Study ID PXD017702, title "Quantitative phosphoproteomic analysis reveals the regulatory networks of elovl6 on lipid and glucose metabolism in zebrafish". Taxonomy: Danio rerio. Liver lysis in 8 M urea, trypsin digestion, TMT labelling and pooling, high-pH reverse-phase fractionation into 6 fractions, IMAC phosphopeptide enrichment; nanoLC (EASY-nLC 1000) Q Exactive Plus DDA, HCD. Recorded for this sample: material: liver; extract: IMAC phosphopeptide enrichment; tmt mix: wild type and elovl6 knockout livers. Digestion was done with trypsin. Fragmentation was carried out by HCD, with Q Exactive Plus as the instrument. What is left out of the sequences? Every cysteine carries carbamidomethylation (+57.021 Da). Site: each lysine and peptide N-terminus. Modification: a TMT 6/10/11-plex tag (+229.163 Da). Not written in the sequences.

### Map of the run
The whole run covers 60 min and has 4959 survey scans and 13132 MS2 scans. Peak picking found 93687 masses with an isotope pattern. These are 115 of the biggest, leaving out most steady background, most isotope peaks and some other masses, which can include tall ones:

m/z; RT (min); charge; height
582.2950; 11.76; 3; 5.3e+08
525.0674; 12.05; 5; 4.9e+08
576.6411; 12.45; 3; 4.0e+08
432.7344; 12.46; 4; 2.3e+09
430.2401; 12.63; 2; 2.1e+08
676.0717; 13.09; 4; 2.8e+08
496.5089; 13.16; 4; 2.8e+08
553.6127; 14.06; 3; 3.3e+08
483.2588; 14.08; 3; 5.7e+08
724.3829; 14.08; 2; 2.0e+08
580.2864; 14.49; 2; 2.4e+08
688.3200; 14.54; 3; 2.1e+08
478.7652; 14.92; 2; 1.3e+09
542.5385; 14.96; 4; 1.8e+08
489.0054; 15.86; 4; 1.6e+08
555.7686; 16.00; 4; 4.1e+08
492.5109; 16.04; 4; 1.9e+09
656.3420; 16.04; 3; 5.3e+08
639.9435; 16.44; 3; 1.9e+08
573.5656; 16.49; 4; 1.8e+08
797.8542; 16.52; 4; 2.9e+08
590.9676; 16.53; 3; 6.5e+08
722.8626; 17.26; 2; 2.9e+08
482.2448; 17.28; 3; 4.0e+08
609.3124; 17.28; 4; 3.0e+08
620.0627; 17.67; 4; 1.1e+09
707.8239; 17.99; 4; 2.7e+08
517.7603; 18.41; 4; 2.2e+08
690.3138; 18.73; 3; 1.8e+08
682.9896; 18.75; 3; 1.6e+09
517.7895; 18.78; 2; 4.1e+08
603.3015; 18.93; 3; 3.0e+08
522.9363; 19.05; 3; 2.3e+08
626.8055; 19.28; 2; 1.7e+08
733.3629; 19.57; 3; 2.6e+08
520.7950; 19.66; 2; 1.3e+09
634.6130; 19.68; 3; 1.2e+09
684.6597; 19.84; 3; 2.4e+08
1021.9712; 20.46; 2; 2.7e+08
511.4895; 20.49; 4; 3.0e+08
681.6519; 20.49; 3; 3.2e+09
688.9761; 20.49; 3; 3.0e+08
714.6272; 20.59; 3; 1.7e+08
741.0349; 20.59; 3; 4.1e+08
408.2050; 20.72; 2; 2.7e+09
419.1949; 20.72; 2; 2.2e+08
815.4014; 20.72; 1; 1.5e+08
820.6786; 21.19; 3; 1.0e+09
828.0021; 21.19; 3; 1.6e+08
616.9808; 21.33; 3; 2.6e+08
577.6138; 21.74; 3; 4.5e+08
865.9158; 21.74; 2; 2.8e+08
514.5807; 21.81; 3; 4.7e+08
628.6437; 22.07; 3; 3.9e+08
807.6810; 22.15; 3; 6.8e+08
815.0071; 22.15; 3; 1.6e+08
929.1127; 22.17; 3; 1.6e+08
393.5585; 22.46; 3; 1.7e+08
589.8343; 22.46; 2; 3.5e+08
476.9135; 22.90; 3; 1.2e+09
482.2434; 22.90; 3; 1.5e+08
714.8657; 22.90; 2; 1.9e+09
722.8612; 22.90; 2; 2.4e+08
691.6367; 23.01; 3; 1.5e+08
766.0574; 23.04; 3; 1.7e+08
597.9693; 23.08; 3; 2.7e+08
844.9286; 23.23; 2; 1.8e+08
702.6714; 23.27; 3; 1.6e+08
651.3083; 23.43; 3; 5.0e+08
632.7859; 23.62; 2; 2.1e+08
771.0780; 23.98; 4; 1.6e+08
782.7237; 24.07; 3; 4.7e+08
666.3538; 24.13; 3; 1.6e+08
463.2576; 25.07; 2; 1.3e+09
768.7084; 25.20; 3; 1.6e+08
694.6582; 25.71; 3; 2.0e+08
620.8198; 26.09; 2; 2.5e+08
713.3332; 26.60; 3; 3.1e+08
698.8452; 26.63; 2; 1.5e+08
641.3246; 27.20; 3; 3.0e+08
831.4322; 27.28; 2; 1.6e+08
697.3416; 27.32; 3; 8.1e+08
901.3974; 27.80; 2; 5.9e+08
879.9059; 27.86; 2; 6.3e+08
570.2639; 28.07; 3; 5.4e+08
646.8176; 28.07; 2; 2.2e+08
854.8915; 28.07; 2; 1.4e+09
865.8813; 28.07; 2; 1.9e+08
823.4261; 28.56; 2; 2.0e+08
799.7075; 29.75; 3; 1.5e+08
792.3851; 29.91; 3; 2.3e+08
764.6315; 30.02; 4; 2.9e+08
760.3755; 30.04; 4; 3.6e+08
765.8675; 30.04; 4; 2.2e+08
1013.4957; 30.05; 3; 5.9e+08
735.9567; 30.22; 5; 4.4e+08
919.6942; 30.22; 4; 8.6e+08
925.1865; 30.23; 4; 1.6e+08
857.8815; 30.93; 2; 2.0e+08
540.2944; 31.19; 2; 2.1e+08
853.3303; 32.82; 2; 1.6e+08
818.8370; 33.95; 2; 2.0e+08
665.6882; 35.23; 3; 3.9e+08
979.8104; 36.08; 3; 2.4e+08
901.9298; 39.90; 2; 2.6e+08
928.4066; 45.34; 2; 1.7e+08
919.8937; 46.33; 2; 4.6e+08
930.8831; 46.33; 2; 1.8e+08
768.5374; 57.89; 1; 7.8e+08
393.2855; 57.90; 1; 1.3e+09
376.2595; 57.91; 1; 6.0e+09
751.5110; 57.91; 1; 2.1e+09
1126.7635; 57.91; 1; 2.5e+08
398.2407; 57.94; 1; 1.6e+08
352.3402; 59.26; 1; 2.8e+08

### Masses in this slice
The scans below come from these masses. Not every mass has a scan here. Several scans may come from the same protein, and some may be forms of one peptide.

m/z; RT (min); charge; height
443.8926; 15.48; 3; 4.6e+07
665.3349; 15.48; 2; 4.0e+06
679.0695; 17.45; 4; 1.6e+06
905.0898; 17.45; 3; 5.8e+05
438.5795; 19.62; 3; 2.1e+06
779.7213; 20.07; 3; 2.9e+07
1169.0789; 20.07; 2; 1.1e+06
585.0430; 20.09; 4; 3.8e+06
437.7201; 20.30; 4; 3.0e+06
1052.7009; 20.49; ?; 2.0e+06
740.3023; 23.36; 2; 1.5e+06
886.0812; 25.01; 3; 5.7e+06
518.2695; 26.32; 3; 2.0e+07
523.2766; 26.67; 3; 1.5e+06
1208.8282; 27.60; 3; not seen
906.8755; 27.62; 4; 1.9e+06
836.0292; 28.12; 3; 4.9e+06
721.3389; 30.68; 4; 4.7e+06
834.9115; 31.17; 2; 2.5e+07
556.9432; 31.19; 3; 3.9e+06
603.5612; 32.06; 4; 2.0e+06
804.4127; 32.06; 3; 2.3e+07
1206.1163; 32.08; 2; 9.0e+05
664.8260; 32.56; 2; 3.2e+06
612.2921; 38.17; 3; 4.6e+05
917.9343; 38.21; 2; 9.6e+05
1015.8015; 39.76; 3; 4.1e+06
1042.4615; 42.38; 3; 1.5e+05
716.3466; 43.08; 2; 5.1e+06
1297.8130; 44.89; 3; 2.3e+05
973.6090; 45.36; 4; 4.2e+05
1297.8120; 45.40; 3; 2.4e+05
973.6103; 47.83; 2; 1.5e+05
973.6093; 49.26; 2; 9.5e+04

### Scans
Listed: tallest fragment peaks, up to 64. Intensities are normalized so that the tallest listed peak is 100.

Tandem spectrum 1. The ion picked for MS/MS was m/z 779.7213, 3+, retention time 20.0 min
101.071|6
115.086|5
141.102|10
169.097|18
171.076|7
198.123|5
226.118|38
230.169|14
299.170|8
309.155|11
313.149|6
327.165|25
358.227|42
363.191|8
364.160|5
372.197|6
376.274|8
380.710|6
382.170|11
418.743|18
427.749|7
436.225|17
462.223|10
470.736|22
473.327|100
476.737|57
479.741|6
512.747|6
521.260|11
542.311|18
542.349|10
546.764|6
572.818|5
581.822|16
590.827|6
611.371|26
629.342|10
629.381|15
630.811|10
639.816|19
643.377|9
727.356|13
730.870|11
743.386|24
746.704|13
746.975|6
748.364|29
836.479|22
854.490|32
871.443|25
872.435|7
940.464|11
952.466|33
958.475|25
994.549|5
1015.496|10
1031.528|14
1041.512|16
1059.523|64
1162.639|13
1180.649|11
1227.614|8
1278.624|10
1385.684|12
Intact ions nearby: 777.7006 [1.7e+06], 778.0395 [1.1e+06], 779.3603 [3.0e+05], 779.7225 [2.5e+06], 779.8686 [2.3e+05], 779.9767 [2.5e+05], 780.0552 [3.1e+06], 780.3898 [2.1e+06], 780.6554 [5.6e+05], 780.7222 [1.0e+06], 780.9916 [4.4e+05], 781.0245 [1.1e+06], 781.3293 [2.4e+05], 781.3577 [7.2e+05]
Candidates, best first:
1. QPSSNQSTPAGTPQSS[+79.9663]PK, probability 95%
2. QPSSNQSTPAGTPQS[+79.9663]SPK, probability 5%
From: Putative monooxygenase p33MONOX (p33monox, A4QNZ7)
Ion assignments for the first candidate:
mz,ion
101.071,imm Q
141.102,int(PA-CO)
169.097,int(PA)
198.123,int(PQ-CO)
226.118,int(PQ)
230.169,whole tag
309.155,int(TPQ-H2O)
313.149,int(PQS)
327.165,int(TPQ)
358.227,b(1)
376.274,y(1)
427.749,y(6)-H3PO4++
473.327,y(2)
476.737,y(6)++
542.311,b(3)
542.349,y(3)-H3PO4
546.764,y(8)-H2O++
590.827,y(10)-H3PO4++
629.342,b(4)
629.381,y(4)-H3PO4
630.811,y(10)-H2O++
639.816,y(10)++
727.356,y(4)
743.386,b(5)
854.490,y(6)-H3PO4
871.443,b(6)
940.464,b(7)-H2O
952.466,y(6)
958.475,b(7)
1031.528,a(8)
1041.512,b(8)-H2O
1059.523,b(8)
1180.649,y(10)-H3PO4
1227.614,b(10)
1278.624,y(10)
1385.684,b(12)

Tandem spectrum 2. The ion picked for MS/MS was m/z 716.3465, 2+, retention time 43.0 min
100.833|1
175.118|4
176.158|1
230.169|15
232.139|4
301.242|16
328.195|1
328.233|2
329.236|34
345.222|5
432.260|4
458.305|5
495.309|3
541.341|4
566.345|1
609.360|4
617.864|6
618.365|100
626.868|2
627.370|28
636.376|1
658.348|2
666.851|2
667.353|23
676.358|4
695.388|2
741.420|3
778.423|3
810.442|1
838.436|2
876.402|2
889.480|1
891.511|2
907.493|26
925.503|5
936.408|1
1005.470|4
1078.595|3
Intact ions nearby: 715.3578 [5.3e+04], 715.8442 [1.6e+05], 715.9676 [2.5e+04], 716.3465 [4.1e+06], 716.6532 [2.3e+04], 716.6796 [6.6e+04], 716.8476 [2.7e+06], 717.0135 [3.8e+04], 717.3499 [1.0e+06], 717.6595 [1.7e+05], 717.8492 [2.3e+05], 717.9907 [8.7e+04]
Candidates, best first:
1. VPS[+79.9663]AET[+79.9663]ILGR, probability 99%
From: CD74 molecule, major histocompatibility complex, class II invariant chain a (cd74a, Q9PUT2)
Ion assignments:
mz,ion
175.118,y(1)
230.169,whole tag
232.139,y(2)
301.242,a(1)
328.195,y(3)-NH3
329.236,b(1)
345.222,y(3)
458.305,y(4)
495.309,b(3)-H3PO4
541.341,y(5)-H3PO4
566.345,b(4)-H3PO4
667.353,prec-H3PO4++
695.388,b(5)-H3PO4
741.420,y(7)-H3PO4
876.402,b(6)-H3PO4
1005.470,y(9)-H3PO4

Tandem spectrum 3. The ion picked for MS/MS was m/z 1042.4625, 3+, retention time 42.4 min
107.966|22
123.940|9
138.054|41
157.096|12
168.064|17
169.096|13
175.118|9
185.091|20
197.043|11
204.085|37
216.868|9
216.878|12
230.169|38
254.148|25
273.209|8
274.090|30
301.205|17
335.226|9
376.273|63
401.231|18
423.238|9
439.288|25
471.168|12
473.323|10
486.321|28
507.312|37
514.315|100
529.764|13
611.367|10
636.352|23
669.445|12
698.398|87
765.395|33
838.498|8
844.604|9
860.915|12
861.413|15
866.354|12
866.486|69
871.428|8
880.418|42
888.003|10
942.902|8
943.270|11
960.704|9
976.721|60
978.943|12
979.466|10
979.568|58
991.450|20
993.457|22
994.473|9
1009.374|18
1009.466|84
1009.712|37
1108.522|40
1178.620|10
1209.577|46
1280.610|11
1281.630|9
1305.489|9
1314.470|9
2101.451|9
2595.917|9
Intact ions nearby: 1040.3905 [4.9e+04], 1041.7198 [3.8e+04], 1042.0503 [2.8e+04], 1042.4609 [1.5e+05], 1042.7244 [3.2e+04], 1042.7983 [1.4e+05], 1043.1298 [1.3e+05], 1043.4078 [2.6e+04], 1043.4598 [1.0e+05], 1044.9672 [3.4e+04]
Candidates, best first:
1. GNLPSPALES[+79.9663]S[+79.9663]DSSNATVEDEEMK, probability 25%
2. GNLPSPALESS[+79.9663]DS[+79.9663]SNATVEDEEMK, probability 20%
3. GNLPSPALES[+79.9663]SDS[+79.9663]SNATVEDEEMK, probability 20%
4. GNLPSPALESS[+79.9663]DSS[+79.9663]NATVEDEEMK, probability 10%
From: Calcium/calmodulin-dependent protein kinase (CaM kinase) II beta 1 isoform X8 (camk2b1, A0AC58JJN5), if the peptide is right
Ion assignments for the first candidate:
mz,ion
157.096,int(PS-CO)
169.096,int(PA)
185.091,int(PS)
230.169,whole tag
376.273,y(1)
401.231,b(2)
486.321,a(3)
507.312,y(2)
514.315,b(3)
611.367,b(4)
636.352,y(3)
698.398,b(5)
765.395,y(4)
866.486,b(7)
880.418,y(5)
979.568,b(8)
991.450,y(6)-H2O
1009.374,y(15)++
1009.466,y(6)
1108.522,y(7)
1209.577,y(8)
1280.610,y(9)

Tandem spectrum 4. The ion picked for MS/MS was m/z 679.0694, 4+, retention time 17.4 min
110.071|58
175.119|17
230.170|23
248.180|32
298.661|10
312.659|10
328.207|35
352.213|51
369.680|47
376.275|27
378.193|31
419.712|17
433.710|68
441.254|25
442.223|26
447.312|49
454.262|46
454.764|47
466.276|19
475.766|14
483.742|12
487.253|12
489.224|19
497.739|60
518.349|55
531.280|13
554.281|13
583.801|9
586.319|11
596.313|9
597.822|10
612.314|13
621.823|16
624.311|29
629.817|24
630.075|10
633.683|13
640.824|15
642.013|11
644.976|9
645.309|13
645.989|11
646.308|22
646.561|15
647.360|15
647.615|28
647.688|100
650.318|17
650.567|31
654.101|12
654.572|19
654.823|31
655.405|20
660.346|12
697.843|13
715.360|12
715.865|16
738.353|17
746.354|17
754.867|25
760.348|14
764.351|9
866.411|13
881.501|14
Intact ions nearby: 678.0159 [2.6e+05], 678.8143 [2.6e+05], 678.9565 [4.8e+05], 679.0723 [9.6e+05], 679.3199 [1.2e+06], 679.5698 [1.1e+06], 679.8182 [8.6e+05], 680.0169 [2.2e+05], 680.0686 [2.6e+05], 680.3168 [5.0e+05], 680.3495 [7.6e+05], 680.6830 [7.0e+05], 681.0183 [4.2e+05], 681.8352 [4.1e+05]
Candidates, best first:
1. PCHNQQLNNNSES[+79.9663]PEHAAK, probability 90%
2. PCHNQQLNNNS[+79.9663]ESPEHAAK, probability 5%
From: Uracil phosphoribosyltransferase homolog (uprt, Q6NYU7)
Ion assignments for the first candidate:
mz,ion
110.071,imm H
230.170,whole tag
312.659,b(3)++
328.207,y(4)++
369.680,b(4)++
376.275,y(1)
433.710,b(5)++
441.254,y(6)++
447.312,y(2)
475.766,y(7)-H3PO4++
487.253,b(2)
489.224,b(6)-NH3++
497.739,b(6)++
518.349,y(3)
554.281,b(7)++
583.801,y(9)-H3PO4++
596.313,a(3)
624.311,b(3)
640.824,y(10)-H3PO4++
654.572,prec-H3PO4++++
654.823,prec-H3PO4++++ M+1
655.405,y(4)
697.843,y(11)-H3PO4++
738.353,b(4)
754.867,y(12)-H3PO4++
760.348,b(11)-NH3++
866.411,b(5)
881.501,y(6)

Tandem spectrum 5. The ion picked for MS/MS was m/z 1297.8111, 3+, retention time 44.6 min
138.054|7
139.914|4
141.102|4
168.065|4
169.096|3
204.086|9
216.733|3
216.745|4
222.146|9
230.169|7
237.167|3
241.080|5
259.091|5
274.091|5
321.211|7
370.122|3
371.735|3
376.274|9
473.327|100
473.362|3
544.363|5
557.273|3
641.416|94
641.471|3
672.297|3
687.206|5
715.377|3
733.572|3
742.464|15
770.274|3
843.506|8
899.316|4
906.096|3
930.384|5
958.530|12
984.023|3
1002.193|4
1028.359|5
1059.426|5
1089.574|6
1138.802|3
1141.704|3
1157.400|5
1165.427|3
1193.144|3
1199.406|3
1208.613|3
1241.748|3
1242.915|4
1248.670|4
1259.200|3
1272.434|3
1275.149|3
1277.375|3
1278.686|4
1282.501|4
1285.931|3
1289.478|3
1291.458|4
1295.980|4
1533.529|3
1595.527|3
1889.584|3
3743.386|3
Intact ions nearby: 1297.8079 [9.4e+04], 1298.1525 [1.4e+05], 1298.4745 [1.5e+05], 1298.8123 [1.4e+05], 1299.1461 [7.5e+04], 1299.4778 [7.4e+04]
Candidates, best first:
1. EES[+79.9663]DEEEDDDEEEDDS[+79.9663]EEEEMDTTPAPK, probability 99%
From: Nucleolin (ncl, B8JLQ3)
Ion assignments:
mz,ion
141.102,int(PA-CO)
169.096,int(PA)
230.169,whole tag
237.167,y(2)++
241.080,int(EE-H2O)
259.091,int(EE)
321.211,y(4)++
371.735,y(5)++
376.274,y(1)
473.327,y(2)
544.363,y(3)
557.273,b(3)-H3PO4
641.416,y(4)
672.297,b(4)-H3PO4
742.464,y(5)
770.274,b(4)
843.506,y(6)
899.316,b(5)
930.384,b(6)-H3PO4
958.530,y(7)
1028.359,b(6)
1059.426,b(7)-H3PO4
1089.574,y(8)
1157.400,b(7)
1272.434,b(8)
1289.478,b(9)-H3PO4
1533.529,b(11)-H3PO4
1889.584,b(13)

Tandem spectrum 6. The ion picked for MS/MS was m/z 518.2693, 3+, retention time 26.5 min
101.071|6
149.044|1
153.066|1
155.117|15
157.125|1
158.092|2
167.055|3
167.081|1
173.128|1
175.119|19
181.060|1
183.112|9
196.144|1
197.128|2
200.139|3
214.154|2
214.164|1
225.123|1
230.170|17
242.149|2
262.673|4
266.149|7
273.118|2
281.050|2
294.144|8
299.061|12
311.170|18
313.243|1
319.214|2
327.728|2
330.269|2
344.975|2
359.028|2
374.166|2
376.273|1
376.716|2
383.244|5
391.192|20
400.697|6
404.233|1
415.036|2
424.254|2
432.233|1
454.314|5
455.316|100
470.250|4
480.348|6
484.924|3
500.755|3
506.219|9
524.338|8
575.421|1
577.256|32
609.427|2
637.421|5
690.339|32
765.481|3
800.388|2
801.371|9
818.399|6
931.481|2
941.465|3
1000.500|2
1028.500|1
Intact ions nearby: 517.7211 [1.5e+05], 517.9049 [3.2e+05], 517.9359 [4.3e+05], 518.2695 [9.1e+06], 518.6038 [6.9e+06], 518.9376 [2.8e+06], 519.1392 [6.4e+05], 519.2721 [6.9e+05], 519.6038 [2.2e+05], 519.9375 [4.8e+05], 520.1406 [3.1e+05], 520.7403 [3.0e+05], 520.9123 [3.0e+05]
Candidates, best first: unknown

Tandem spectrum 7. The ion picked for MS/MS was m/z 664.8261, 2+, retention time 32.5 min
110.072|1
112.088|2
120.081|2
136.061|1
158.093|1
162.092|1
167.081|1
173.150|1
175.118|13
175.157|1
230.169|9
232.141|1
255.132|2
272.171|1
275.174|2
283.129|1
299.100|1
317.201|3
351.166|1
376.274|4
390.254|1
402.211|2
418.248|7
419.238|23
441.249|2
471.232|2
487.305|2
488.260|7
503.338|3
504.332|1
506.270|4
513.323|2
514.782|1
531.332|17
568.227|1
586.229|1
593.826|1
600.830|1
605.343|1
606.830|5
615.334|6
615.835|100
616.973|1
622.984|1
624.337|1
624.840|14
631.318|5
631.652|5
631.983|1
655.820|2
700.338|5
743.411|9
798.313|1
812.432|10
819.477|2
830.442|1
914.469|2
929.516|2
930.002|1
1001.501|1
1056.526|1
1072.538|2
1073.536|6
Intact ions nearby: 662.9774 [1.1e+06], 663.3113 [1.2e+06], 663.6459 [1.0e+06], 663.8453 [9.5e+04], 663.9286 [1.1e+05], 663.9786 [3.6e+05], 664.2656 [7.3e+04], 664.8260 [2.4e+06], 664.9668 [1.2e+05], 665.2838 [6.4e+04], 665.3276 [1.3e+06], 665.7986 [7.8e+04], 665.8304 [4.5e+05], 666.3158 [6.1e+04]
Candidates, best first:
1. STLPDS[+79.9663]PFR, probability 99%
From: Pericentriolar material 1 protein isoform X1 (pcm1, A0AC58GAP5)
Ion assignments:
mz,ion
112.088,imm R-NH3
120.081,imm F
158.093,y(1)-NH3
175.118,y(1)
230.169,whole tag
317.201,b(1)
390.254,a(2)
402.211,y(3)-NH3
418.248,b(2)
419.238,y(3)
488.260,y(4)-H3PO4
503.338,a(3)
513.323,b(3)-H2O
531.332,b(3)
568.227,y(4)-H2O
615.835,prec-H3PO4++
655.820,prec-H2O++
700.338,y(6)-H3PO4
743.411,b(5)
798.313,y(6)
812.432,b(6)-H3PO4
914.469,y(8)-H3PO4

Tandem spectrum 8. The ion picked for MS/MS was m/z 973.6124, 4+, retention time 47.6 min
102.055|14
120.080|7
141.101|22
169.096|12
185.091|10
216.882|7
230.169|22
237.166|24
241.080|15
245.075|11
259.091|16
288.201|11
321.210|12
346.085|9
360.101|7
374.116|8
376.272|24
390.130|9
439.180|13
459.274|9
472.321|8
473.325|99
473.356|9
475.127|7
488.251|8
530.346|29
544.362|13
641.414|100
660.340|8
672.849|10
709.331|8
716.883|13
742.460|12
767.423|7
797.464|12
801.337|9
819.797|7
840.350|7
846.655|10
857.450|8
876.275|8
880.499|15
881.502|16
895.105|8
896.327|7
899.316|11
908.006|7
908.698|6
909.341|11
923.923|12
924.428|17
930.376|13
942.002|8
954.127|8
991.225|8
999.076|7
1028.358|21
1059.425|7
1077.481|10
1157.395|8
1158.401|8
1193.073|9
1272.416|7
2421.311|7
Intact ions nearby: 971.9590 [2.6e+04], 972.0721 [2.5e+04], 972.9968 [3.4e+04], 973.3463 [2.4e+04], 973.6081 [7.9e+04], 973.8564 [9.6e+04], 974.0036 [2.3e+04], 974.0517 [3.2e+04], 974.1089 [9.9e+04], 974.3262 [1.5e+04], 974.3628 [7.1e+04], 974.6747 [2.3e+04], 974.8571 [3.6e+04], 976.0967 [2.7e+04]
The same neutral mass as scan 5, at another charge, but 3 min later. Recurring here: scan 5's b(8), y(1), y(2), y(2)++, y(3), y(4), y(4)++ and y(5).
Candidates, best first:
1. EES[+79.9663]DEEEDDDEEEDDS[+79.9663]EEEEMDTTPAPK, probability 80%
2. EES[+79.9663]DEEEDDDEEEDDSEEEEMDT[+79.9663]TPAPK, probability 5%
From: Nucleolin (ncl, B8JLQ3)
Ion assignments for the first candidate:
mz,ion
102.055,imm E
141.101,int(PA-CO)
169.096,int(PA)
230.169,whole tag
237.166,y(2)++
241.080,int(EE-H2O)
245.075,int(DE)
259.091,int(EE)
321.210,y(4)++
346.085,int(DDD)
360.101,int(EDD)
374.116,int(DEE)
376.272,y(1)
390.130,int(EEM)
473.325,y(2)
475.127,int(EDDD)
488.251,b(2)
544.362,y(3)
641.414,y(4)
742.460,y(5)
801.337,b(5)-H3PO4
899.316,b(5)
930.376,b(6)-H3PO4
1028.358,b(6)
1059.425,b(7)-H3PO4
1157.395,b(7)
1158.401,b(7) M+1
1272.416,b(8)

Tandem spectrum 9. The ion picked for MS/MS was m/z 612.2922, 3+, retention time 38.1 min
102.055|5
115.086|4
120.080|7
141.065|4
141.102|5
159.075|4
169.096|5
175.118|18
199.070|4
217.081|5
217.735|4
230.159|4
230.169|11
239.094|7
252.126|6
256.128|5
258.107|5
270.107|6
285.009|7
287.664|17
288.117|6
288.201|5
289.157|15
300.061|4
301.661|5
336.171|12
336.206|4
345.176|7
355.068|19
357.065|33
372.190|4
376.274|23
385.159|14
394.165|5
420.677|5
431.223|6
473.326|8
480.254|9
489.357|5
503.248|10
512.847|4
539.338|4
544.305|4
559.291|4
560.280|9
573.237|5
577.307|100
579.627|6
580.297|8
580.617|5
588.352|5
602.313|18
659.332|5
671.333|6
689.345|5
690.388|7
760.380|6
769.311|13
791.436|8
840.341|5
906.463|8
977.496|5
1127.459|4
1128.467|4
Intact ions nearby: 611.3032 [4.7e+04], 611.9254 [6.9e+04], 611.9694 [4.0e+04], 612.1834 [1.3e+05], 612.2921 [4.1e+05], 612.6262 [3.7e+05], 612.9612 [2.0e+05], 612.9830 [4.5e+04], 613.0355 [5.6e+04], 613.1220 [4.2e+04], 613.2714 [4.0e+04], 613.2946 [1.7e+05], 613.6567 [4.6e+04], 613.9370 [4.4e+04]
Candidates, best first:
1. GM[+15.9949]S[+79.9663]VSAADTLPASFR, probability 99%
From: Liprin-alpha-1 isoform X1 (ppfia1, A0AC58HS31)
Ion assignments:
mz,ion
120.080,imm F
141.065,int(SA-H2O)
141.102,int(PA-CO)
159.075,int(SA)
169.096,int(PA)
175.118,y(1)
199.070,int(DT-H2O)
217.081,int(DT)
230.169,whole tag
256.128,int(PAS)
258.107,int(AAD)
270.107,int(ADT-H2O)
288.117,int(ADT)
289.157,y(5)++
480.254,y(4)
503.248,b(3)-H3PO4
559.291,y(5)-H2O
560.280,y(5)-NH3
577.307,y(5)
579.627,prec-H3PO4+++
602.313,b(4)-H3PO4
689.345,b(5)-H3PO4
690.388,y(6)
760.380,b(6)-H3PO4
769.311,b(5)-H2O
791.436,y(7)
840.341,b(6)-H2O
906.463,y(8)
977.496,y(9)
1127.459,b(9)-H2O
1128.467,b(9)-H2O M+1

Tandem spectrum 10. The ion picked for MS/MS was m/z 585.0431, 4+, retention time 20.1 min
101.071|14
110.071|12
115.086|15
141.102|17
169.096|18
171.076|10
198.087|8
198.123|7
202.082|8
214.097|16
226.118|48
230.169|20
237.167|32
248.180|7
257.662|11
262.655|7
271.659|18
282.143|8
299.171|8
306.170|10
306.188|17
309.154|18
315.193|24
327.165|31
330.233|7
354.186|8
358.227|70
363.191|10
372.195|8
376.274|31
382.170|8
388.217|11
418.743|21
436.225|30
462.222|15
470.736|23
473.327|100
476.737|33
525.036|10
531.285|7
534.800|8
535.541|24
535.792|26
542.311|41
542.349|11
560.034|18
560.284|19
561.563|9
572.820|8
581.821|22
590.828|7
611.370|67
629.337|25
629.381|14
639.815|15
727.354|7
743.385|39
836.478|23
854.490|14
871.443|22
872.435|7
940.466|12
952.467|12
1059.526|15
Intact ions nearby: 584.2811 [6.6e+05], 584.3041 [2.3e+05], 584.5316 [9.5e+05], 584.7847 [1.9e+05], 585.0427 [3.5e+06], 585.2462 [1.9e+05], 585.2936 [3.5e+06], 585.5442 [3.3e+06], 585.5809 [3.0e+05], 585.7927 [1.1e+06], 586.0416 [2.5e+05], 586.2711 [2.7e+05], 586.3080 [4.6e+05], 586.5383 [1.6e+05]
Same neutral mass as scan 1, in a different charge state and at about the same time. Recurring here: that scan's b(6), b(8), y(1), y(2), y(4), y(6), y(6)++ and y(10)++.
Candidates, best first:
1. QPSSNQSTPAGTPQSS[+79.9663]PK, probability 95%
From: Putative monooxygenase p33MONOX (p33monox, A4QNZ7)
Ion assignments:
mz,ion
101.071,imm Q
141.102,int(PA-CO)
169.096,int(PA)
198.123,int(PQ-CO)
202.082,int(SN)
226.118,int(PQ)
230.169,whole tag
237.167,y(2)++
309.154,int(TPQ-H2O)
315.193,y(4)-H3PO4++
327.165,int(TPQ)
330.233,a(1)
358.227,b(1)
376.274,y(1)
473.327,y(2)
476.737,y(6)++
542.311,b(3)
542.349,y(3)-H3PO4
590.828,y(10)-H3PO4++
629.337,b(4)
629.381,y(4)-H3PO4
639.815,y(10)++
727.354,y(4)
743.385,b(5)
854.490,y(6)-H3PO4
871.443,b(6)
940.466,b(7)-H2O
952.467,y(6)
1059.526,b(8)

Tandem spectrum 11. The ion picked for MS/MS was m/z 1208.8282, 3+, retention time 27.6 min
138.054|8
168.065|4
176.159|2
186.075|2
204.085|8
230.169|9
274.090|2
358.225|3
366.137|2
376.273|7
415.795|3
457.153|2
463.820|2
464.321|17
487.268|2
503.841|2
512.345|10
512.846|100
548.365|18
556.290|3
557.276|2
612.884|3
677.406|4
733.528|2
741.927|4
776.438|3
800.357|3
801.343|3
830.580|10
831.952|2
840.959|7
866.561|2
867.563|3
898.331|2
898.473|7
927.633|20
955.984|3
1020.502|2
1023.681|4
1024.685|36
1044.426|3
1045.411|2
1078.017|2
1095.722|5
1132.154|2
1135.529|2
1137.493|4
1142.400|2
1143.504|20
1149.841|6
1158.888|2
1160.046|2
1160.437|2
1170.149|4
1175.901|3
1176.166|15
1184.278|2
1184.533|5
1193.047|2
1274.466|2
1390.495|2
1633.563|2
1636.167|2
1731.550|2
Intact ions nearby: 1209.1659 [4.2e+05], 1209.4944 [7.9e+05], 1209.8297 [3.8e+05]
Candidates, best first:
1. QES[+79.9663]EDEDDDDEDDES[+79.9663]EEEAPPPKK, probability 99%
From: Nucleolin (ncl, B8JLQ3)
Ion assignments:
mz,ion
230.169,whole tag
358.225,b(1)
376.273,y(1)
415.795,y(3)++
464.321,y(4)++
487.268,b(2)
512.846,y(5)++
548.365,y(6)++
556.290,b(3)-H3PO4
612.884,y(7)++
677.406,y(8)++
733.528,y(2)
741.927,y(9)++
776.438,y(10)-H3PO4++
800.357,b(5)-H3PO4
830.580,y(3)
840.959,y(11)-H3PO4++
898.331,b(5)
898.473,y(12)-H3PO4++
927.633,y(4)
955.984,y(13)-H3PO4++
1020.502,y(14)-H3PO4++
1024.685,y(5)
1044.426,b(7)-H3PO4
1078.017,y(15)-H3PO4++
1095.722,y(6)
1135.529,y(16)-H3PO4++
1142.400,b(7)
1176.166,prec-H3PO4+++
1193.047,y(17)-H3PO4++
1274.466,b(9)-H3PO4
1633.563,b(12)-H3PO4
1731.550,b(12)

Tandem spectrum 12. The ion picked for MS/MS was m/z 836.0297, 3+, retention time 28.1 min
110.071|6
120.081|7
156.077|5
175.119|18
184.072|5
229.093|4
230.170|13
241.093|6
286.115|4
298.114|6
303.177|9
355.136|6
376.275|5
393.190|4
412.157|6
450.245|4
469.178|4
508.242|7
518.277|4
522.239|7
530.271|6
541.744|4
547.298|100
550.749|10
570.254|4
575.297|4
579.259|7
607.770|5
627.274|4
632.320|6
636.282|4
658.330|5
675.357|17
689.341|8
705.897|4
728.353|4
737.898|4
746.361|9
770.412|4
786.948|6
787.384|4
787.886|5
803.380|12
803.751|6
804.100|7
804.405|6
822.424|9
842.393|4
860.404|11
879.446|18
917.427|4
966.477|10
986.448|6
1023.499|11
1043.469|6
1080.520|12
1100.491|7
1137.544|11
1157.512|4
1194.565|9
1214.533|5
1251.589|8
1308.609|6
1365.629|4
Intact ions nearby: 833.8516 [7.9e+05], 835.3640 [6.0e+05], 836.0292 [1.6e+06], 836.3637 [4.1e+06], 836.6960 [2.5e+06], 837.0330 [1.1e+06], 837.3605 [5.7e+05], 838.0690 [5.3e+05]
Candidates, best first:
1. GGSSGGGGGGGS[+79.9663]GGGGGGGGSGFQPFQR, probability 99%
From: Purine-rich element-binding protein Ba (purba, A0A0R4IS70)
Ion assignments:
mz,ion
120.081,imm F
175.119,y(1)
229.093,int(GGGG)
230.170,whole tag
303.177,y(2)
450.245,y(3)
518.277,b(4)
530.271,y(4)-NH3
547.298,y(4)
575.297,b(5)
632.320,b(6)
658.330,y(5)-NH3
675.357,y(5)
689.341,b(7)
728.353,b(8)-H2O
746.361,b(8)
803.380,b(9)
822.424,y(6)
842.393,b(10)-H2O
860.404,b(10)
879.446,y(7)
917.427,b(11)
966.477,y(8)
986.448,b(12)-H3PO4
1023.499,y(9)
1043.469,b(13)-H3PO4
1080.520,y(10)
1100.491,b(14)-H3PO4
1137.544,y(11)
1157.512,b(15)-H3PO4
1194.565,y(12)
1214.533,b(16)-H3PO4
1251.589,y(13)
1308.609,y(14)
1365.629,y(15)

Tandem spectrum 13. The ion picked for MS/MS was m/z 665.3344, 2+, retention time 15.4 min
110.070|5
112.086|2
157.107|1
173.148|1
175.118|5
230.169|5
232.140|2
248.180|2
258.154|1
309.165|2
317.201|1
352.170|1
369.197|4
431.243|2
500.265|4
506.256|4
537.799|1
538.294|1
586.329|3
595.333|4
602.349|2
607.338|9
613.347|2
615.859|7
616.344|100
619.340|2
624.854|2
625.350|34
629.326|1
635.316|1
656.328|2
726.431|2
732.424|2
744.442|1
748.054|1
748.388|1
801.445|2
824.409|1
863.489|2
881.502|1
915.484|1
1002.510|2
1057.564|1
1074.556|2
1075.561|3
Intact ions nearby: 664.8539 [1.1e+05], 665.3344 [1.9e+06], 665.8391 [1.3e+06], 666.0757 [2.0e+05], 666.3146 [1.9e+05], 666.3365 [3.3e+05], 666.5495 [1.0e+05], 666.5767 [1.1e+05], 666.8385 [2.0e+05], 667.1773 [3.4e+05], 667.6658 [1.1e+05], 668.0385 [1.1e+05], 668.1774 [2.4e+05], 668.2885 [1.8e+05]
Candidates, best first:
1. SNS[+79.9663]LLHHGR, probability 99%
From: Liprin-alpha-1 isoform X1 (ppfia1, A0AC58HS31)
Ion assignments:
mz,ion
110.070,imm H
112.086,imm R-NH3
157.107,y(1)-H2O
175.118,y(1)
230.169,whole tag
232.140,y(2)
317.201,b(1)
352.170,y(3)-NH3
369.197,y(3)
431.243,b(2)
500.265,b(3)-H3PO4
506.256,y(4)
613.347,b(4)-H3PO4
616.344,prec-H3PO4++
619.340,y(5)
656.328,prec-H2O++
726.431,b(5)-H3PO4
732.424,y(6)
801.445,y(7)-H3PO4
824.409,b(5)
863.489,b(6)-H3PO4
915.484,y(8)-H3PO4
1057.564,b(8)-H3PO4

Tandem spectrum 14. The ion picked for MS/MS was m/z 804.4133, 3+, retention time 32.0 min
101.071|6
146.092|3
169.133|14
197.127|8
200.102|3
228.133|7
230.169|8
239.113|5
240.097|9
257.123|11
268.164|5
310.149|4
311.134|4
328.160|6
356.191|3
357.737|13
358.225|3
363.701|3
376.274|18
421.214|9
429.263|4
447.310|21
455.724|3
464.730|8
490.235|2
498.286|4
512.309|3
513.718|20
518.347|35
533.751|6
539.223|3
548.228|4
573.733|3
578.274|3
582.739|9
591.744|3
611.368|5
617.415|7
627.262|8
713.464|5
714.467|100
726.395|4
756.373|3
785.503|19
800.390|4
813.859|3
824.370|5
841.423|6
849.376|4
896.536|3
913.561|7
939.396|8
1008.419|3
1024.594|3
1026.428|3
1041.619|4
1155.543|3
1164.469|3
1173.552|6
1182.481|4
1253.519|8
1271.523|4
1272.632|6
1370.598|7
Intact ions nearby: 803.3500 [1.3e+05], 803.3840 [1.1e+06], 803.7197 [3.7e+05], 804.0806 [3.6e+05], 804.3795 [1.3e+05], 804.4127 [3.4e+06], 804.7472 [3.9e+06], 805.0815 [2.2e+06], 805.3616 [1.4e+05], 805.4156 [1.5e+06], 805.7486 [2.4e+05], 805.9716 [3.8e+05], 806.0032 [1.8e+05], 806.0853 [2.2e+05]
Candidates, best first:
1. QAS[+79.9663]LDDSSSAVQQAPVAAK, probability 99%
From: Protein CASC3 (casc3, Q1ECZ4)
Ion assignments:
mz,ion
101.071,imm Q
169.133,int(PV-CO)
197.127,int(PV)
200.102,int(QA)
228.133,int(VQ)
230.169,whole tag
257.123,int(QQ)
268.164,int(APV)
328.160,int(QQA)
356.191,int(VQQ)
357.737,y(5)++
358.225,b(1)
376.274,y(1)
429.263,b(2)
447.310,y(2)
498.286,b(3)-H3PO4
518.347,y(3)
611.368,b(4)-H3PO4
617.415,y(4)
714.467,y(5)
726.395,b(5)-H3PO4
785.503,y(6)
824.370,b(5)
841.423,b(6)-H3PO4
896.536,y(7)-NH3
913.561,y(7)
939.396,b(6)
1008.419,b(7)-H2O
1024.594,y(8)-NH3
1026.428,b(7)
1041.619,y(8)
1173.552,b(10)-H3PO4
1182.481,b(9)-H2O
1253.519,b(10)-H2O
1271.523,b(10)
1370.598,b(11)

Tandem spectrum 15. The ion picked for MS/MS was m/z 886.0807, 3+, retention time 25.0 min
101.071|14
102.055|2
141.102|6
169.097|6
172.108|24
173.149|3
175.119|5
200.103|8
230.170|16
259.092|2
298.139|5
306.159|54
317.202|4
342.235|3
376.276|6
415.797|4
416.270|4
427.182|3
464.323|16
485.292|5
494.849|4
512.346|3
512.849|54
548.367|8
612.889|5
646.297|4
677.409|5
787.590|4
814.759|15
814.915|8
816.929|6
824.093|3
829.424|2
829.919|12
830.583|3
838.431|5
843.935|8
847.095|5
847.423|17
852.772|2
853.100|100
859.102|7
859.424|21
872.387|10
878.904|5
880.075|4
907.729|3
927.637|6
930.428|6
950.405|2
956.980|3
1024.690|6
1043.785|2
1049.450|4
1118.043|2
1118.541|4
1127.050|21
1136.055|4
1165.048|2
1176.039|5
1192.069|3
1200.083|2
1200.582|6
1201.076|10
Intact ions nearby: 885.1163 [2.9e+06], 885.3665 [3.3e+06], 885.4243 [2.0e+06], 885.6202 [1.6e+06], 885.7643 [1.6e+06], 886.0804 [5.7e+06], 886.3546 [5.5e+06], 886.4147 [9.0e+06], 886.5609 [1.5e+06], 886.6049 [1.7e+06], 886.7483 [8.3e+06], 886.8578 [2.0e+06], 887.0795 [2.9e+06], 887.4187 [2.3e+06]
Candidates, best first:
1. SVS[+79.9663]CGNNPTNSKPEAGPDMR, probability 90%
From: Ral guanine nucleotide dissociation stimulator-like 2 isoform X1 (rgl2, A0A8M2B5A7)
Ion assignments:
mz,ion
102.055,imm E
175.119,y(1)
230.170,whole tag
298.139,int(PEA)
306.159,y(2)
317.202,b(1)
416.270,b(2)
485.292,b(3)-H3PO4
646.297,y(6)
814.915,y(13)++
843.935,b(12)-H3PO4++
872.387,y(8)
880.075,prec-H2O+++
930.428,b(7)-H3PO4
956.980,b(14)-H3PO4++
1127.050,b(18)-H3PO4++
1176.039,b(18)++

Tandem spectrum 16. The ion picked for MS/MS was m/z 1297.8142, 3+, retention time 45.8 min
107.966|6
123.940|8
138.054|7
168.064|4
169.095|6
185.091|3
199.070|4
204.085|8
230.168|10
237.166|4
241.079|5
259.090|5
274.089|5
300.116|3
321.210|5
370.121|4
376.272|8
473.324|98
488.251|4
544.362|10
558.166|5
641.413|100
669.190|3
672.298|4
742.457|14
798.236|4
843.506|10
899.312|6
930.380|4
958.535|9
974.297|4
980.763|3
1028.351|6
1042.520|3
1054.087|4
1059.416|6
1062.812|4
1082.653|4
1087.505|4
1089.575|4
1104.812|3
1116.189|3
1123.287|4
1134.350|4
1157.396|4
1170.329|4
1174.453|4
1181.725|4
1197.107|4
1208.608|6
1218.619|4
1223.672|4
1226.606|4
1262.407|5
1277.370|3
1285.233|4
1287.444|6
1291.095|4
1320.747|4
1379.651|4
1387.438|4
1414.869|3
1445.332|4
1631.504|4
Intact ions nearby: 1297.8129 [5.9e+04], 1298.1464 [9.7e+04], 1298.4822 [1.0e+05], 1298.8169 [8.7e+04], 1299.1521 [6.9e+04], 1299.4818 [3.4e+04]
Same precursor as scan 5. Shared peaks include that scan's y(2)++, y(3), y(4), y(4)++, y(5), y(6), y(7) and y(8).
Candidates, best first:
1. EES[+79.9663]DEEEDDDEEEDDS[+79.9663]EEEEMDTTPAPK, probability 99%
From: Nucleolin (ncl, B8JLQ3)
Ion assignments:
mz,ion
169.095,int(PA)
230.168,whole tag
237.166,y(2)++
241.079,int(EE-H2O)
259.090,int(EE)
321.210,y(4)++
376.272,y(1)
473.324,y(2)
488.251,b(2)
544.362,y(3)
641.413,y(4)
672.298,b(4)-H3PO4
742.457,y(5)
843.506,y(6)
899.312,b(5)
930.380,b(6)-H3PO4
958.535,y(7)
1028.351,b(6)
1059.416,b(7)-H3PO4
1089.575,y(8)
1157.396,b(7)
1174.453,b(8)-H3PO4
1218.619,y(9)
1387.438,b(9)
1631.504,b(11)

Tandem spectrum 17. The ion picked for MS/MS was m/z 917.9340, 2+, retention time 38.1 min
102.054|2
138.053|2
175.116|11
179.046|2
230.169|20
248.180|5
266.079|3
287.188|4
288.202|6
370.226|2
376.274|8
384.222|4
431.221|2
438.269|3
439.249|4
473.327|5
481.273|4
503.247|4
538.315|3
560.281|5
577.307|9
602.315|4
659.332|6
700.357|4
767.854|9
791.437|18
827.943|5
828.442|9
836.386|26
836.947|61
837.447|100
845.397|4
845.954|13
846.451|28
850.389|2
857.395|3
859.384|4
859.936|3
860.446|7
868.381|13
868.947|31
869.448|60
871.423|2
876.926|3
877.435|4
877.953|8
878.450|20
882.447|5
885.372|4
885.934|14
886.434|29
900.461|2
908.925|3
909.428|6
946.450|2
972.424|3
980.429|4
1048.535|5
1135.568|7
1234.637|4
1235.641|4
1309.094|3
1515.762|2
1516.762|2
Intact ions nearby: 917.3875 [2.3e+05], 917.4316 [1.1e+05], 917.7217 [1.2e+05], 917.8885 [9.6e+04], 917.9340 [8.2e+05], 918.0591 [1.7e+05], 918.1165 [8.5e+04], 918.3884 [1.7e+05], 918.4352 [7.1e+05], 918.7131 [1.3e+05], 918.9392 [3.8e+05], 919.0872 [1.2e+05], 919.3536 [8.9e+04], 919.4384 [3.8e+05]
The same neutral mass as scan 9, at another charge and at about the same time. Shared peaks include that scan's y(1), y(5) and y(7).
Candidates, best first:
1. GM[+15.9949]S[+79.9663]VSAADTLPASFR, probability 99%
From: Liprin-alpha-1 isoform X1 (ppfia1, A0AC58HS31)
Ion assignments:
mz,ion
175.116,y(1)
230.169,whole tag
287.188,b(1)
370.226,b(2)-CH4SO
503.247,b(3)-H3PO4
560.281,y(5)-NH3
577.307,y(5)
602.315,b(4)-H3PO4
791.437,y(7)
868.947,prec-H3PO4++
869.448,prec-H3PO4++ M+1
885.934,prec-CH4SO++
886.434,prec-CH4SO++ M+1
908.925,prec-H2O++
909.428,prec-H2O++ M+1
946.450,b(8)-H3PO4
980.429,b(8)-CH4SO
1048.535,y(10)
1135.568,y(11)
1234.637,y(12)
1235.641,y(12) M+1

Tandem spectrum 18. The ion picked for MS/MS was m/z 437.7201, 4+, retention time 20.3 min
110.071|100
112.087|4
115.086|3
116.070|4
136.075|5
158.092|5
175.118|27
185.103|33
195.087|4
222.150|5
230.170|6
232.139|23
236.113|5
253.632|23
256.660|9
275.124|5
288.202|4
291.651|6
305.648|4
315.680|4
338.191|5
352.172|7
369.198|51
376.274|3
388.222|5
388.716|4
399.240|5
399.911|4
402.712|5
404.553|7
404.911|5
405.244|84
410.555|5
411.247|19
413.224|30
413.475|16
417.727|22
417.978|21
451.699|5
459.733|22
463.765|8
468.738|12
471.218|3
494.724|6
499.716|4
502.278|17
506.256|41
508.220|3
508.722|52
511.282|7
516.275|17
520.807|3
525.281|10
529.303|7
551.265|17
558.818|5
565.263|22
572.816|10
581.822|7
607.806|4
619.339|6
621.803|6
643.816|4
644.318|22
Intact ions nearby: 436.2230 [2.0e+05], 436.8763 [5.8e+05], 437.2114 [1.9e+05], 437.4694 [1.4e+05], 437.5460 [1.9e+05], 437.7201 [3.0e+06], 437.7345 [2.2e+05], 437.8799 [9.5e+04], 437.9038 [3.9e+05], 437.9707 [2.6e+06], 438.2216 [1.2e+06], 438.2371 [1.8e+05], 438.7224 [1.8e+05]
Candidates, best first:
1. GRS[+79.9663]YENLLHHGR, probability 99%
From: Apical junction component 1 homolog isoform X1 (unm_hu7912, A0AC58GA23)
Ion assignments:
mz,ion
110.071,imm H
112.087,imm R-NH3
136.075,imm Y
158.092,y(1)-NH3
175.118,y(1)
185.103,y(3)++
195.087,int(HG)
222.150,b(2)++
230.170,whole tag
232.139,y(2)
253.632,y(4)++
256.660,b(3)-H3PO4++
275.124,int(HH)
305.648,b(3)++
338.191,b(4)-H3PO4++
352.172,y(3)-NH3
369.198,y(3)
402.712,b(5)-H3PO4++
413.224,prec-H3PO4++++
413.475,prec-H3PO4++++ M+1
451.699,b(5)++
459.733,b(6)-H3PO4++
499.716,b(6)-H2O++
506.256,y(4)
508.722,b(6)++
516.275,b(7)-H3PO4++
565.263,b(7)++
572.816,b(8)-H3PO4++
619.339,y(5)
621.803,b(8)++

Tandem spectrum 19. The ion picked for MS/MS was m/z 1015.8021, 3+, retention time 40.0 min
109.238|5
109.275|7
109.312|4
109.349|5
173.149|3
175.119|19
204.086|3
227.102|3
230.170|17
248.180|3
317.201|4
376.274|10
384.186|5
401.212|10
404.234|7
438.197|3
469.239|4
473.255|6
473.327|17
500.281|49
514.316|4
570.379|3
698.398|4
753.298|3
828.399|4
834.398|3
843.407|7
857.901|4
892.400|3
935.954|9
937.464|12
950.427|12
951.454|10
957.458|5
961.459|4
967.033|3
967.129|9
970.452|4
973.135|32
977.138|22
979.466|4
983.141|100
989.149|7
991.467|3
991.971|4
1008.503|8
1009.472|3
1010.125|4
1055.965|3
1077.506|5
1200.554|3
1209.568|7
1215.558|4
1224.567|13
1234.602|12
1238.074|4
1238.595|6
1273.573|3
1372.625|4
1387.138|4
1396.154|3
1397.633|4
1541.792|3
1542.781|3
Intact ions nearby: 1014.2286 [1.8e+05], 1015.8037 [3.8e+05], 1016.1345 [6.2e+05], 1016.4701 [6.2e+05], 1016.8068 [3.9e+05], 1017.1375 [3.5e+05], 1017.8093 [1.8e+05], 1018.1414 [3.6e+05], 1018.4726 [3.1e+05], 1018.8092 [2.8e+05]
Candidates, best first:
1. GNLPSPALES[+79.9663]SDSSNATVEDEEMK, probability 15%
2. GNLPSPALESSDS[+79.9663]SNATVEDEEMK, probability 15%
3. GNLPSPALESSDSS[+79.9663]NATVEDEEMK, probability 10%
4. GNLPSPALESS[+79.9663]DSSNATVEDEEMK, probability 10%
From: Calcium/calmodulin-dependent protein kinase (CaM kinase) II beta 1 isoform X8 (camk2b1, A0AC58JJN5), if the peptide is right
Ion assignments for the first candidate:
mz,ion
230.170,whole tag
376.274,y(1)
514.316,b(3)
698.398,b(5)
983.141,prec-H3PO4+++
991.467,y(6)-H2O
1009.472,y(6)
1010.125,prec-NH3+++
1209.568,y(8)

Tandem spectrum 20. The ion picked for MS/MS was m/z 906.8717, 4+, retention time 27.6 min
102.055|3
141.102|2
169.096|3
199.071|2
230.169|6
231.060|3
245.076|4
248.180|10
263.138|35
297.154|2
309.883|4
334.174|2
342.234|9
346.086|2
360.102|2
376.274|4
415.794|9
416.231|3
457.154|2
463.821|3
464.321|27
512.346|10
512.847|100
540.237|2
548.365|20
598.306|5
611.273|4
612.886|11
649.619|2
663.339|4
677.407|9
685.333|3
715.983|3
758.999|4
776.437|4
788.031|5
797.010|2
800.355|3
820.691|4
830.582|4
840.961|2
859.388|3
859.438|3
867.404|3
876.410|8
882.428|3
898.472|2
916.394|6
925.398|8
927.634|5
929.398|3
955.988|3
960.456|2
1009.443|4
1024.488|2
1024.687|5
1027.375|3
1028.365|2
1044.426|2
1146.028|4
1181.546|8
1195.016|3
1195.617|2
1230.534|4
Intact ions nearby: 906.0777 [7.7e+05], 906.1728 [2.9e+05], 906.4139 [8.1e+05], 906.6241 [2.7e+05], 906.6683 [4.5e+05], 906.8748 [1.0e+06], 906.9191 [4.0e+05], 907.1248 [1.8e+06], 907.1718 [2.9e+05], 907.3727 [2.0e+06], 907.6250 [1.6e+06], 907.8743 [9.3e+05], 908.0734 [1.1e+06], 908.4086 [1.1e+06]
The same neutral mass as scan 11, in a different charge state and at about the same time. The peaks in common include scan 11's y(3)++, y(4), y(4)++, y(5), y(5)++, y(6)++, y(7)++ and y(8)++.
Candidates, best first:
1. QES[+79.9663]EDEDDDDEDDES[+79.9663]EEEAPPPKK, probability 99%
From: Nucleolin (ncl, B8JLQ3)
Ion assignments:
mz,ion
102.055,imm E
141.102,int(AP-CO)
169.096,int(AP)
230.169,whole tag
231.060,int(DD)
245.076,int(ED)
309.883,y(4)+++
342.234,y(5)+++
346.086,int(DDD)
360.102,int(DED)
376.274,y(1)
415.794,y(3)++
464.321,y(4)++
512.847,y(5)++
548.365,y(6)++
612.886,y(7)++
677.407,y(8)++
685.333,b(4)-H3PO4
776.437,y(10)-H3PO4++
800.355,b(5)-H3PO4
830.582,y(3)
840.961,y(11)-H3PO4++
898.472,y(12)-H3PO4++
927.634,y(4)
929.398,b(6)-H3PO4
955.988,y(13)-H3PO4++
1024.687,y(5)
1027.375,b(6)
1044.426,b(7)-H3PO4

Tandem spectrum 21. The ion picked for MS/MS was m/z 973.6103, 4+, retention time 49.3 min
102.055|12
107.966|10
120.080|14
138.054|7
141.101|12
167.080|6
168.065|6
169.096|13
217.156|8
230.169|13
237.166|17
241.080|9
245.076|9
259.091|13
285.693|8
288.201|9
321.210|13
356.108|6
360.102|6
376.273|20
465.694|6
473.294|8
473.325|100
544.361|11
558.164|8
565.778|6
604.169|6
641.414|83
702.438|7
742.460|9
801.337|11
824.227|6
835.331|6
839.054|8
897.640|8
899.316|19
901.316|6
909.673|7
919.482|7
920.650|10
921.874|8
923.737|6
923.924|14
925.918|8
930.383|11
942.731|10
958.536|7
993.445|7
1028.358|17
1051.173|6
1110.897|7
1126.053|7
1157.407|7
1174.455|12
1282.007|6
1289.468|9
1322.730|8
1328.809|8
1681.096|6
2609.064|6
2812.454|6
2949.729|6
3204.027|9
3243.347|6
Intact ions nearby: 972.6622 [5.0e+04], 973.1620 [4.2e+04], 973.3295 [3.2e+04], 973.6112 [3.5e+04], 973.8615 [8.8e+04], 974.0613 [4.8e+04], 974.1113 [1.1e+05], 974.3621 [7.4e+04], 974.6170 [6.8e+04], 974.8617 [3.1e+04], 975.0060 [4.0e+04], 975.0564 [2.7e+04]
Same neutral mass as scan 5, at another charge, but 5 min later. The peaks in common include scan 5's y(1), y(2), y(2)++, y(3), y(4), y(4)++, y(5) and y(7).
Candidates, best first:
1. EES[+79.9663]DEEEDDDEEEDDS[+79.9663]EEEEMDTTPAPK, probability 90%
From: Nucleolin (ncl, B8JLQ3)
Ion assignments:
mz,ion
102.055,imm E
141.101,int(PA-CO)
169.096,int(PA)
230.169,whole tag
237.166,y(2)++
241.080,int(EE-H2O)
245.076,int(DE)
259.091,int(EE)
321.210,y(4)++
360.102,int(EDD)
376.273,y(1)
473.325,y(2)
544.361,y(3)
641.414,y(4)
742.460,y(5)
801.337,b(5)-H3PO4
899.316,b(5)
930.383,b(6)-H3PO4
958.536,y(7)
1028.358,b(6)
1157.407,b(7)
1174.455,b(8)-H3PO4
1289.468,b(9)-H3PO4

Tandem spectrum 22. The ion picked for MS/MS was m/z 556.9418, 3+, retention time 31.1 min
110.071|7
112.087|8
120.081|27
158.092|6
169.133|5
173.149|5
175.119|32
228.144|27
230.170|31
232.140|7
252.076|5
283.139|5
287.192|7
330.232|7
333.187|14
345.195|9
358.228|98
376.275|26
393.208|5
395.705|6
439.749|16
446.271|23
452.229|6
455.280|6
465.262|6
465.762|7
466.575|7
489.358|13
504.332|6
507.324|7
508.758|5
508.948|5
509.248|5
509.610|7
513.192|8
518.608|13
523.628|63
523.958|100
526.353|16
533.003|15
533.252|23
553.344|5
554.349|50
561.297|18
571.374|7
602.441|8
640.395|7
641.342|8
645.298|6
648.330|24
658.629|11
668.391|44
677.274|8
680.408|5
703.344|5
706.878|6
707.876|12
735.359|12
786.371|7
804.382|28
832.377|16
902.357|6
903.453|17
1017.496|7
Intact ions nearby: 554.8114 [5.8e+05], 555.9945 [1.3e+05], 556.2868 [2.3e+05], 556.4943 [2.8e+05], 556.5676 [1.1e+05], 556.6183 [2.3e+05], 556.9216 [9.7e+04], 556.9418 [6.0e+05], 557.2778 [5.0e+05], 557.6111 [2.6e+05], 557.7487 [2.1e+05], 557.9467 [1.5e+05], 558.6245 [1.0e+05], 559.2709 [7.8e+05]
Candidates, best first:
1. GAPVNVS[+79.9663]SSDLTGR, probability 95%
From: Casein kinase I isoform delta-A (csnk1da, Q7T2E3) (or a close relative)
Ion assignments:
mz,ion
112.087,imm R-NH3
158.092,y(1)-NH3
175.119,y(1)
230.170,whole tag
232.140,y(2)
287.192,b(1)
330.232,a(2)
333.187,y(3)
358.228,b(2)
446.271,y(4)
452.229,y(9)-H3PO4++
455.280,b(3)
509.248,y(10)-H3PO4++
526.353,a(4)
554.349,b(4)
561.297,y(5)
640.395,a(5)
648.330,y(6)
668.391,b(5)
735.359,y(7)
804.382,y(8)-H3PO4
902.357,y(8)
903.453,y(9)-H3PO4
1017.496,y(10)-H3PO4

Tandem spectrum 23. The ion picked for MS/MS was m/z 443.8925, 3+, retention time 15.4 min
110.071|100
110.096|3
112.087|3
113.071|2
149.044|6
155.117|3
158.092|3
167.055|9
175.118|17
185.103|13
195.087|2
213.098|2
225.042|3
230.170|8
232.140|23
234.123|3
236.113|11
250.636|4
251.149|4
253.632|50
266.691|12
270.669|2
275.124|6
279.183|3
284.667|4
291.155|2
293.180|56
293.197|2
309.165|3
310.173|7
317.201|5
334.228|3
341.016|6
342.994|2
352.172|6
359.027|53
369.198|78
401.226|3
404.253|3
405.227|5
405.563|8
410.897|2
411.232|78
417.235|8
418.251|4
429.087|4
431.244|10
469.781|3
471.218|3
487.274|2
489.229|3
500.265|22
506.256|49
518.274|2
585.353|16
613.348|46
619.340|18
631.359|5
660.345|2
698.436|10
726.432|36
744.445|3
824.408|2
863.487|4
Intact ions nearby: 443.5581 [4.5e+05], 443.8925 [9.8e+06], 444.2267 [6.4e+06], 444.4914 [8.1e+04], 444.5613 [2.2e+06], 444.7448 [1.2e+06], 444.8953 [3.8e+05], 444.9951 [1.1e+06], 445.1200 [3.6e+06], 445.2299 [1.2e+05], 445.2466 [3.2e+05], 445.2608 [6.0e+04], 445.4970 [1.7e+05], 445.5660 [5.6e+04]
Same neutral mass as scan 13, in a different charge state and at about the same time. Shared peaks include that scan's b(1), b(2), b(5), y(1), y(2), y(3), y(4) and y(5).
Candidates, best first:
1. SNS[+79.9663]LLHHGR, probability 99%
From: Liprin-alpha-1 isoform X1 (ppfia1, A0AC58HS31)
Ion assignments:
mz,ion
110.071,imm H
112.087,imm R-NH3
158.092,y(1)-NH3
175.118,y(1)
185.103,y(3)++
195.087,int(HG)
230.170,whole tag
232.140,y(2)
251.149,int(LH)
253.632,y(4)++
275.124,int(HH)
310.173,y(5)++
317.201,b(1)
352.172,y(3)-NH3
369.198,y(3)
401.226,y(7)-H3PO4++
411.232,prec-H3PO4+++
431.244,b(2)
489.229,y(4)-NH3
500.265,b(3)-H3PO4
506.256,y(4)
613.348,b(4)-H3PO4
619.340,y(5)
726.432,b(5)-H3PO4
824.408,b(5)
863.487,b(6)-H3PO4

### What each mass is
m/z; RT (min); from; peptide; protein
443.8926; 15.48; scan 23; SNS[+79.9663]LLHHGR; ppfia1
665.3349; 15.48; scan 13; SNS[+79.9663]LLHHGR; ppfia1
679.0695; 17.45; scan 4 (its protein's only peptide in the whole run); PCHNQQLNNNSES[+79.9663]PEHAAK (site uncertain); uprt (rests on one peptide)
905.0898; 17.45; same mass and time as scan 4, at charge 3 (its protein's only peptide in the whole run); PCHNQQLNNNSES[+79.9663]PEHAAK (site uncertain); uprt (rests on one peptide)
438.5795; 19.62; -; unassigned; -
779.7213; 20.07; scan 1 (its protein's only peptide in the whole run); QPSSNQSTPAGTPQSS[+79.9663]PK (site uncertain); p33monox (rests on one peptide)
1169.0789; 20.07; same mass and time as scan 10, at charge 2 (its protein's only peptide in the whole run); QPSSNQSTPAGTPQSS[+79.9663]PK; p33monox (rests on one peptide)
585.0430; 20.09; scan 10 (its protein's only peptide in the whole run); QPSSNQSTPAGTPQSS[+79.9663]PK; p33monox (rests on one peptide)
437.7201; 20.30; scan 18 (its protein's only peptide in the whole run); GRS[+79.9663]YENLLHHGR; Apical junction component 1 homolog isoform X1 (A0AC58GA23) (rests on one peptide)
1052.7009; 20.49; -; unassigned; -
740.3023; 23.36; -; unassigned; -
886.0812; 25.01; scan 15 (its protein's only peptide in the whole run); SVS[+79.9663]CGNNPTNSKPEAGPDMR; rgl2 (rests on one peptide)
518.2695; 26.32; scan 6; unassigned; -
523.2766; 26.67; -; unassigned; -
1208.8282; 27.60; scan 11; QES[+79.9663]EDEDDDDEDDES[+79.9663]EEEAPPPKK; ncl
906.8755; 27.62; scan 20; QES[+79.9663]EDEDDDDEDDES[+79.9663]EEEAPPPKK; ncl
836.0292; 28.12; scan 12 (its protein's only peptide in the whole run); GGSSGGGGGGGS[+79.9663]GGGGGGGGSGFQPFQR; purba (rests on one peptide)
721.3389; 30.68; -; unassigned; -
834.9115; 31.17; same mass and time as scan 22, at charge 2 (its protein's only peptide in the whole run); GAPVNVS[+79.9663]SSDLTGR; csnk1da (or a close relative) (rests on one peptide)
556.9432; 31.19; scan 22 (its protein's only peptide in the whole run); GAPVNVS[+79.9663]SSDLTGR; csnk1da (or a close relative) (rests on one peptide)
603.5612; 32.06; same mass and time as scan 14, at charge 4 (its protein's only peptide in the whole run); QAS[+79.9663]LDDSSSAVQQAPVAAK; casc3 (rests on one peptide)
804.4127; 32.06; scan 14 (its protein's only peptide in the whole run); QAS[+79.9663]LDDSSSAVQQAPVAAK; casc3 (rests on one peptide)
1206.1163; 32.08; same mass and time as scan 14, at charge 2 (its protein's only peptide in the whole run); QAS[+79.9663]LDDSSSAVQQAPVAAK; casc3 (rests on one peptide)
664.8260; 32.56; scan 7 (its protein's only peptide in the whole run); STLPDS[+79.9663]PFR; pcm1 (rests on one peptide)
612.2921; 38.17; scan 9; GM[+15.9949]S[+79.9663]VSAADTLPASFR; ppfia1
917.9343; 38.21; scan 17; GM[+15.9949]S[+79.9663]VSAADTLPASFR; ppfia1
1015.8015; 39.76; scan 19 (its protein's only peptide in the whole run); GNLPSPALES[+79.9663]SDSSNATVEDEEMK (only a guess); camk2b1, if the peptide is right (rests on one peptide)
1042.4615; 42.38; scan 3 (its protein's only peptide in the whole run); GNLPSPALES[+79.9663]S[+79.9663]DSSNATVEDEEMK (only a guess); camk2b1, if the peptide is right (rests on one peptide)
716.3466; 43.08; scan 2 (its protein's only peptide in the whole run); VPS[+79.9663]AET[+79.9663]ILGR; cd74a (rests on one peptide)
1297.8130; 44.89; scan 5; EES[+79.9663]DEEEDDDEEEDDS[+79.9663]EEEEMDTTPAPK; ncl
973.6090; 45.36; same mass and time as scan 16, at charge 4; EES[+79.9663]DEEEDDDEEEDDS[+79.9663]EEEEMDTTPAPK; ncl
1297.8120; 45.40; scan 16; EES[+79.9663]DEEEDDDEEEDDS[+79.9663]EEEEMDTTPAPK; ncl
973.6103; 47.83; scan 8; EES[+79.9663]DEEEDDDEEEDDS[+79.9663]EEEEMDTTPAPK (site uncertain); ncl
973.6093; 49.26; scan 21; EES[+79.9663]DEEEDDDEEEDDS[+79.9663]EEEEMDTTPAPK; ncl

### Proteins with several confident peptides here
- Scans 5, 8, 11, 16, 20 and 21: 2 peptides of Nucleolin (ncl, B8JLQ3). These scans cover residues 68-91 and 197-224 of its 704 residues.
- Scans 9, 13, 17 and 23: 2 peptides of Liprin-alpha-1 isoform X1 (ppfia1, A0AC58HS31). These scans cover residues 518-526 and 1179-1193 of its 1231 residues.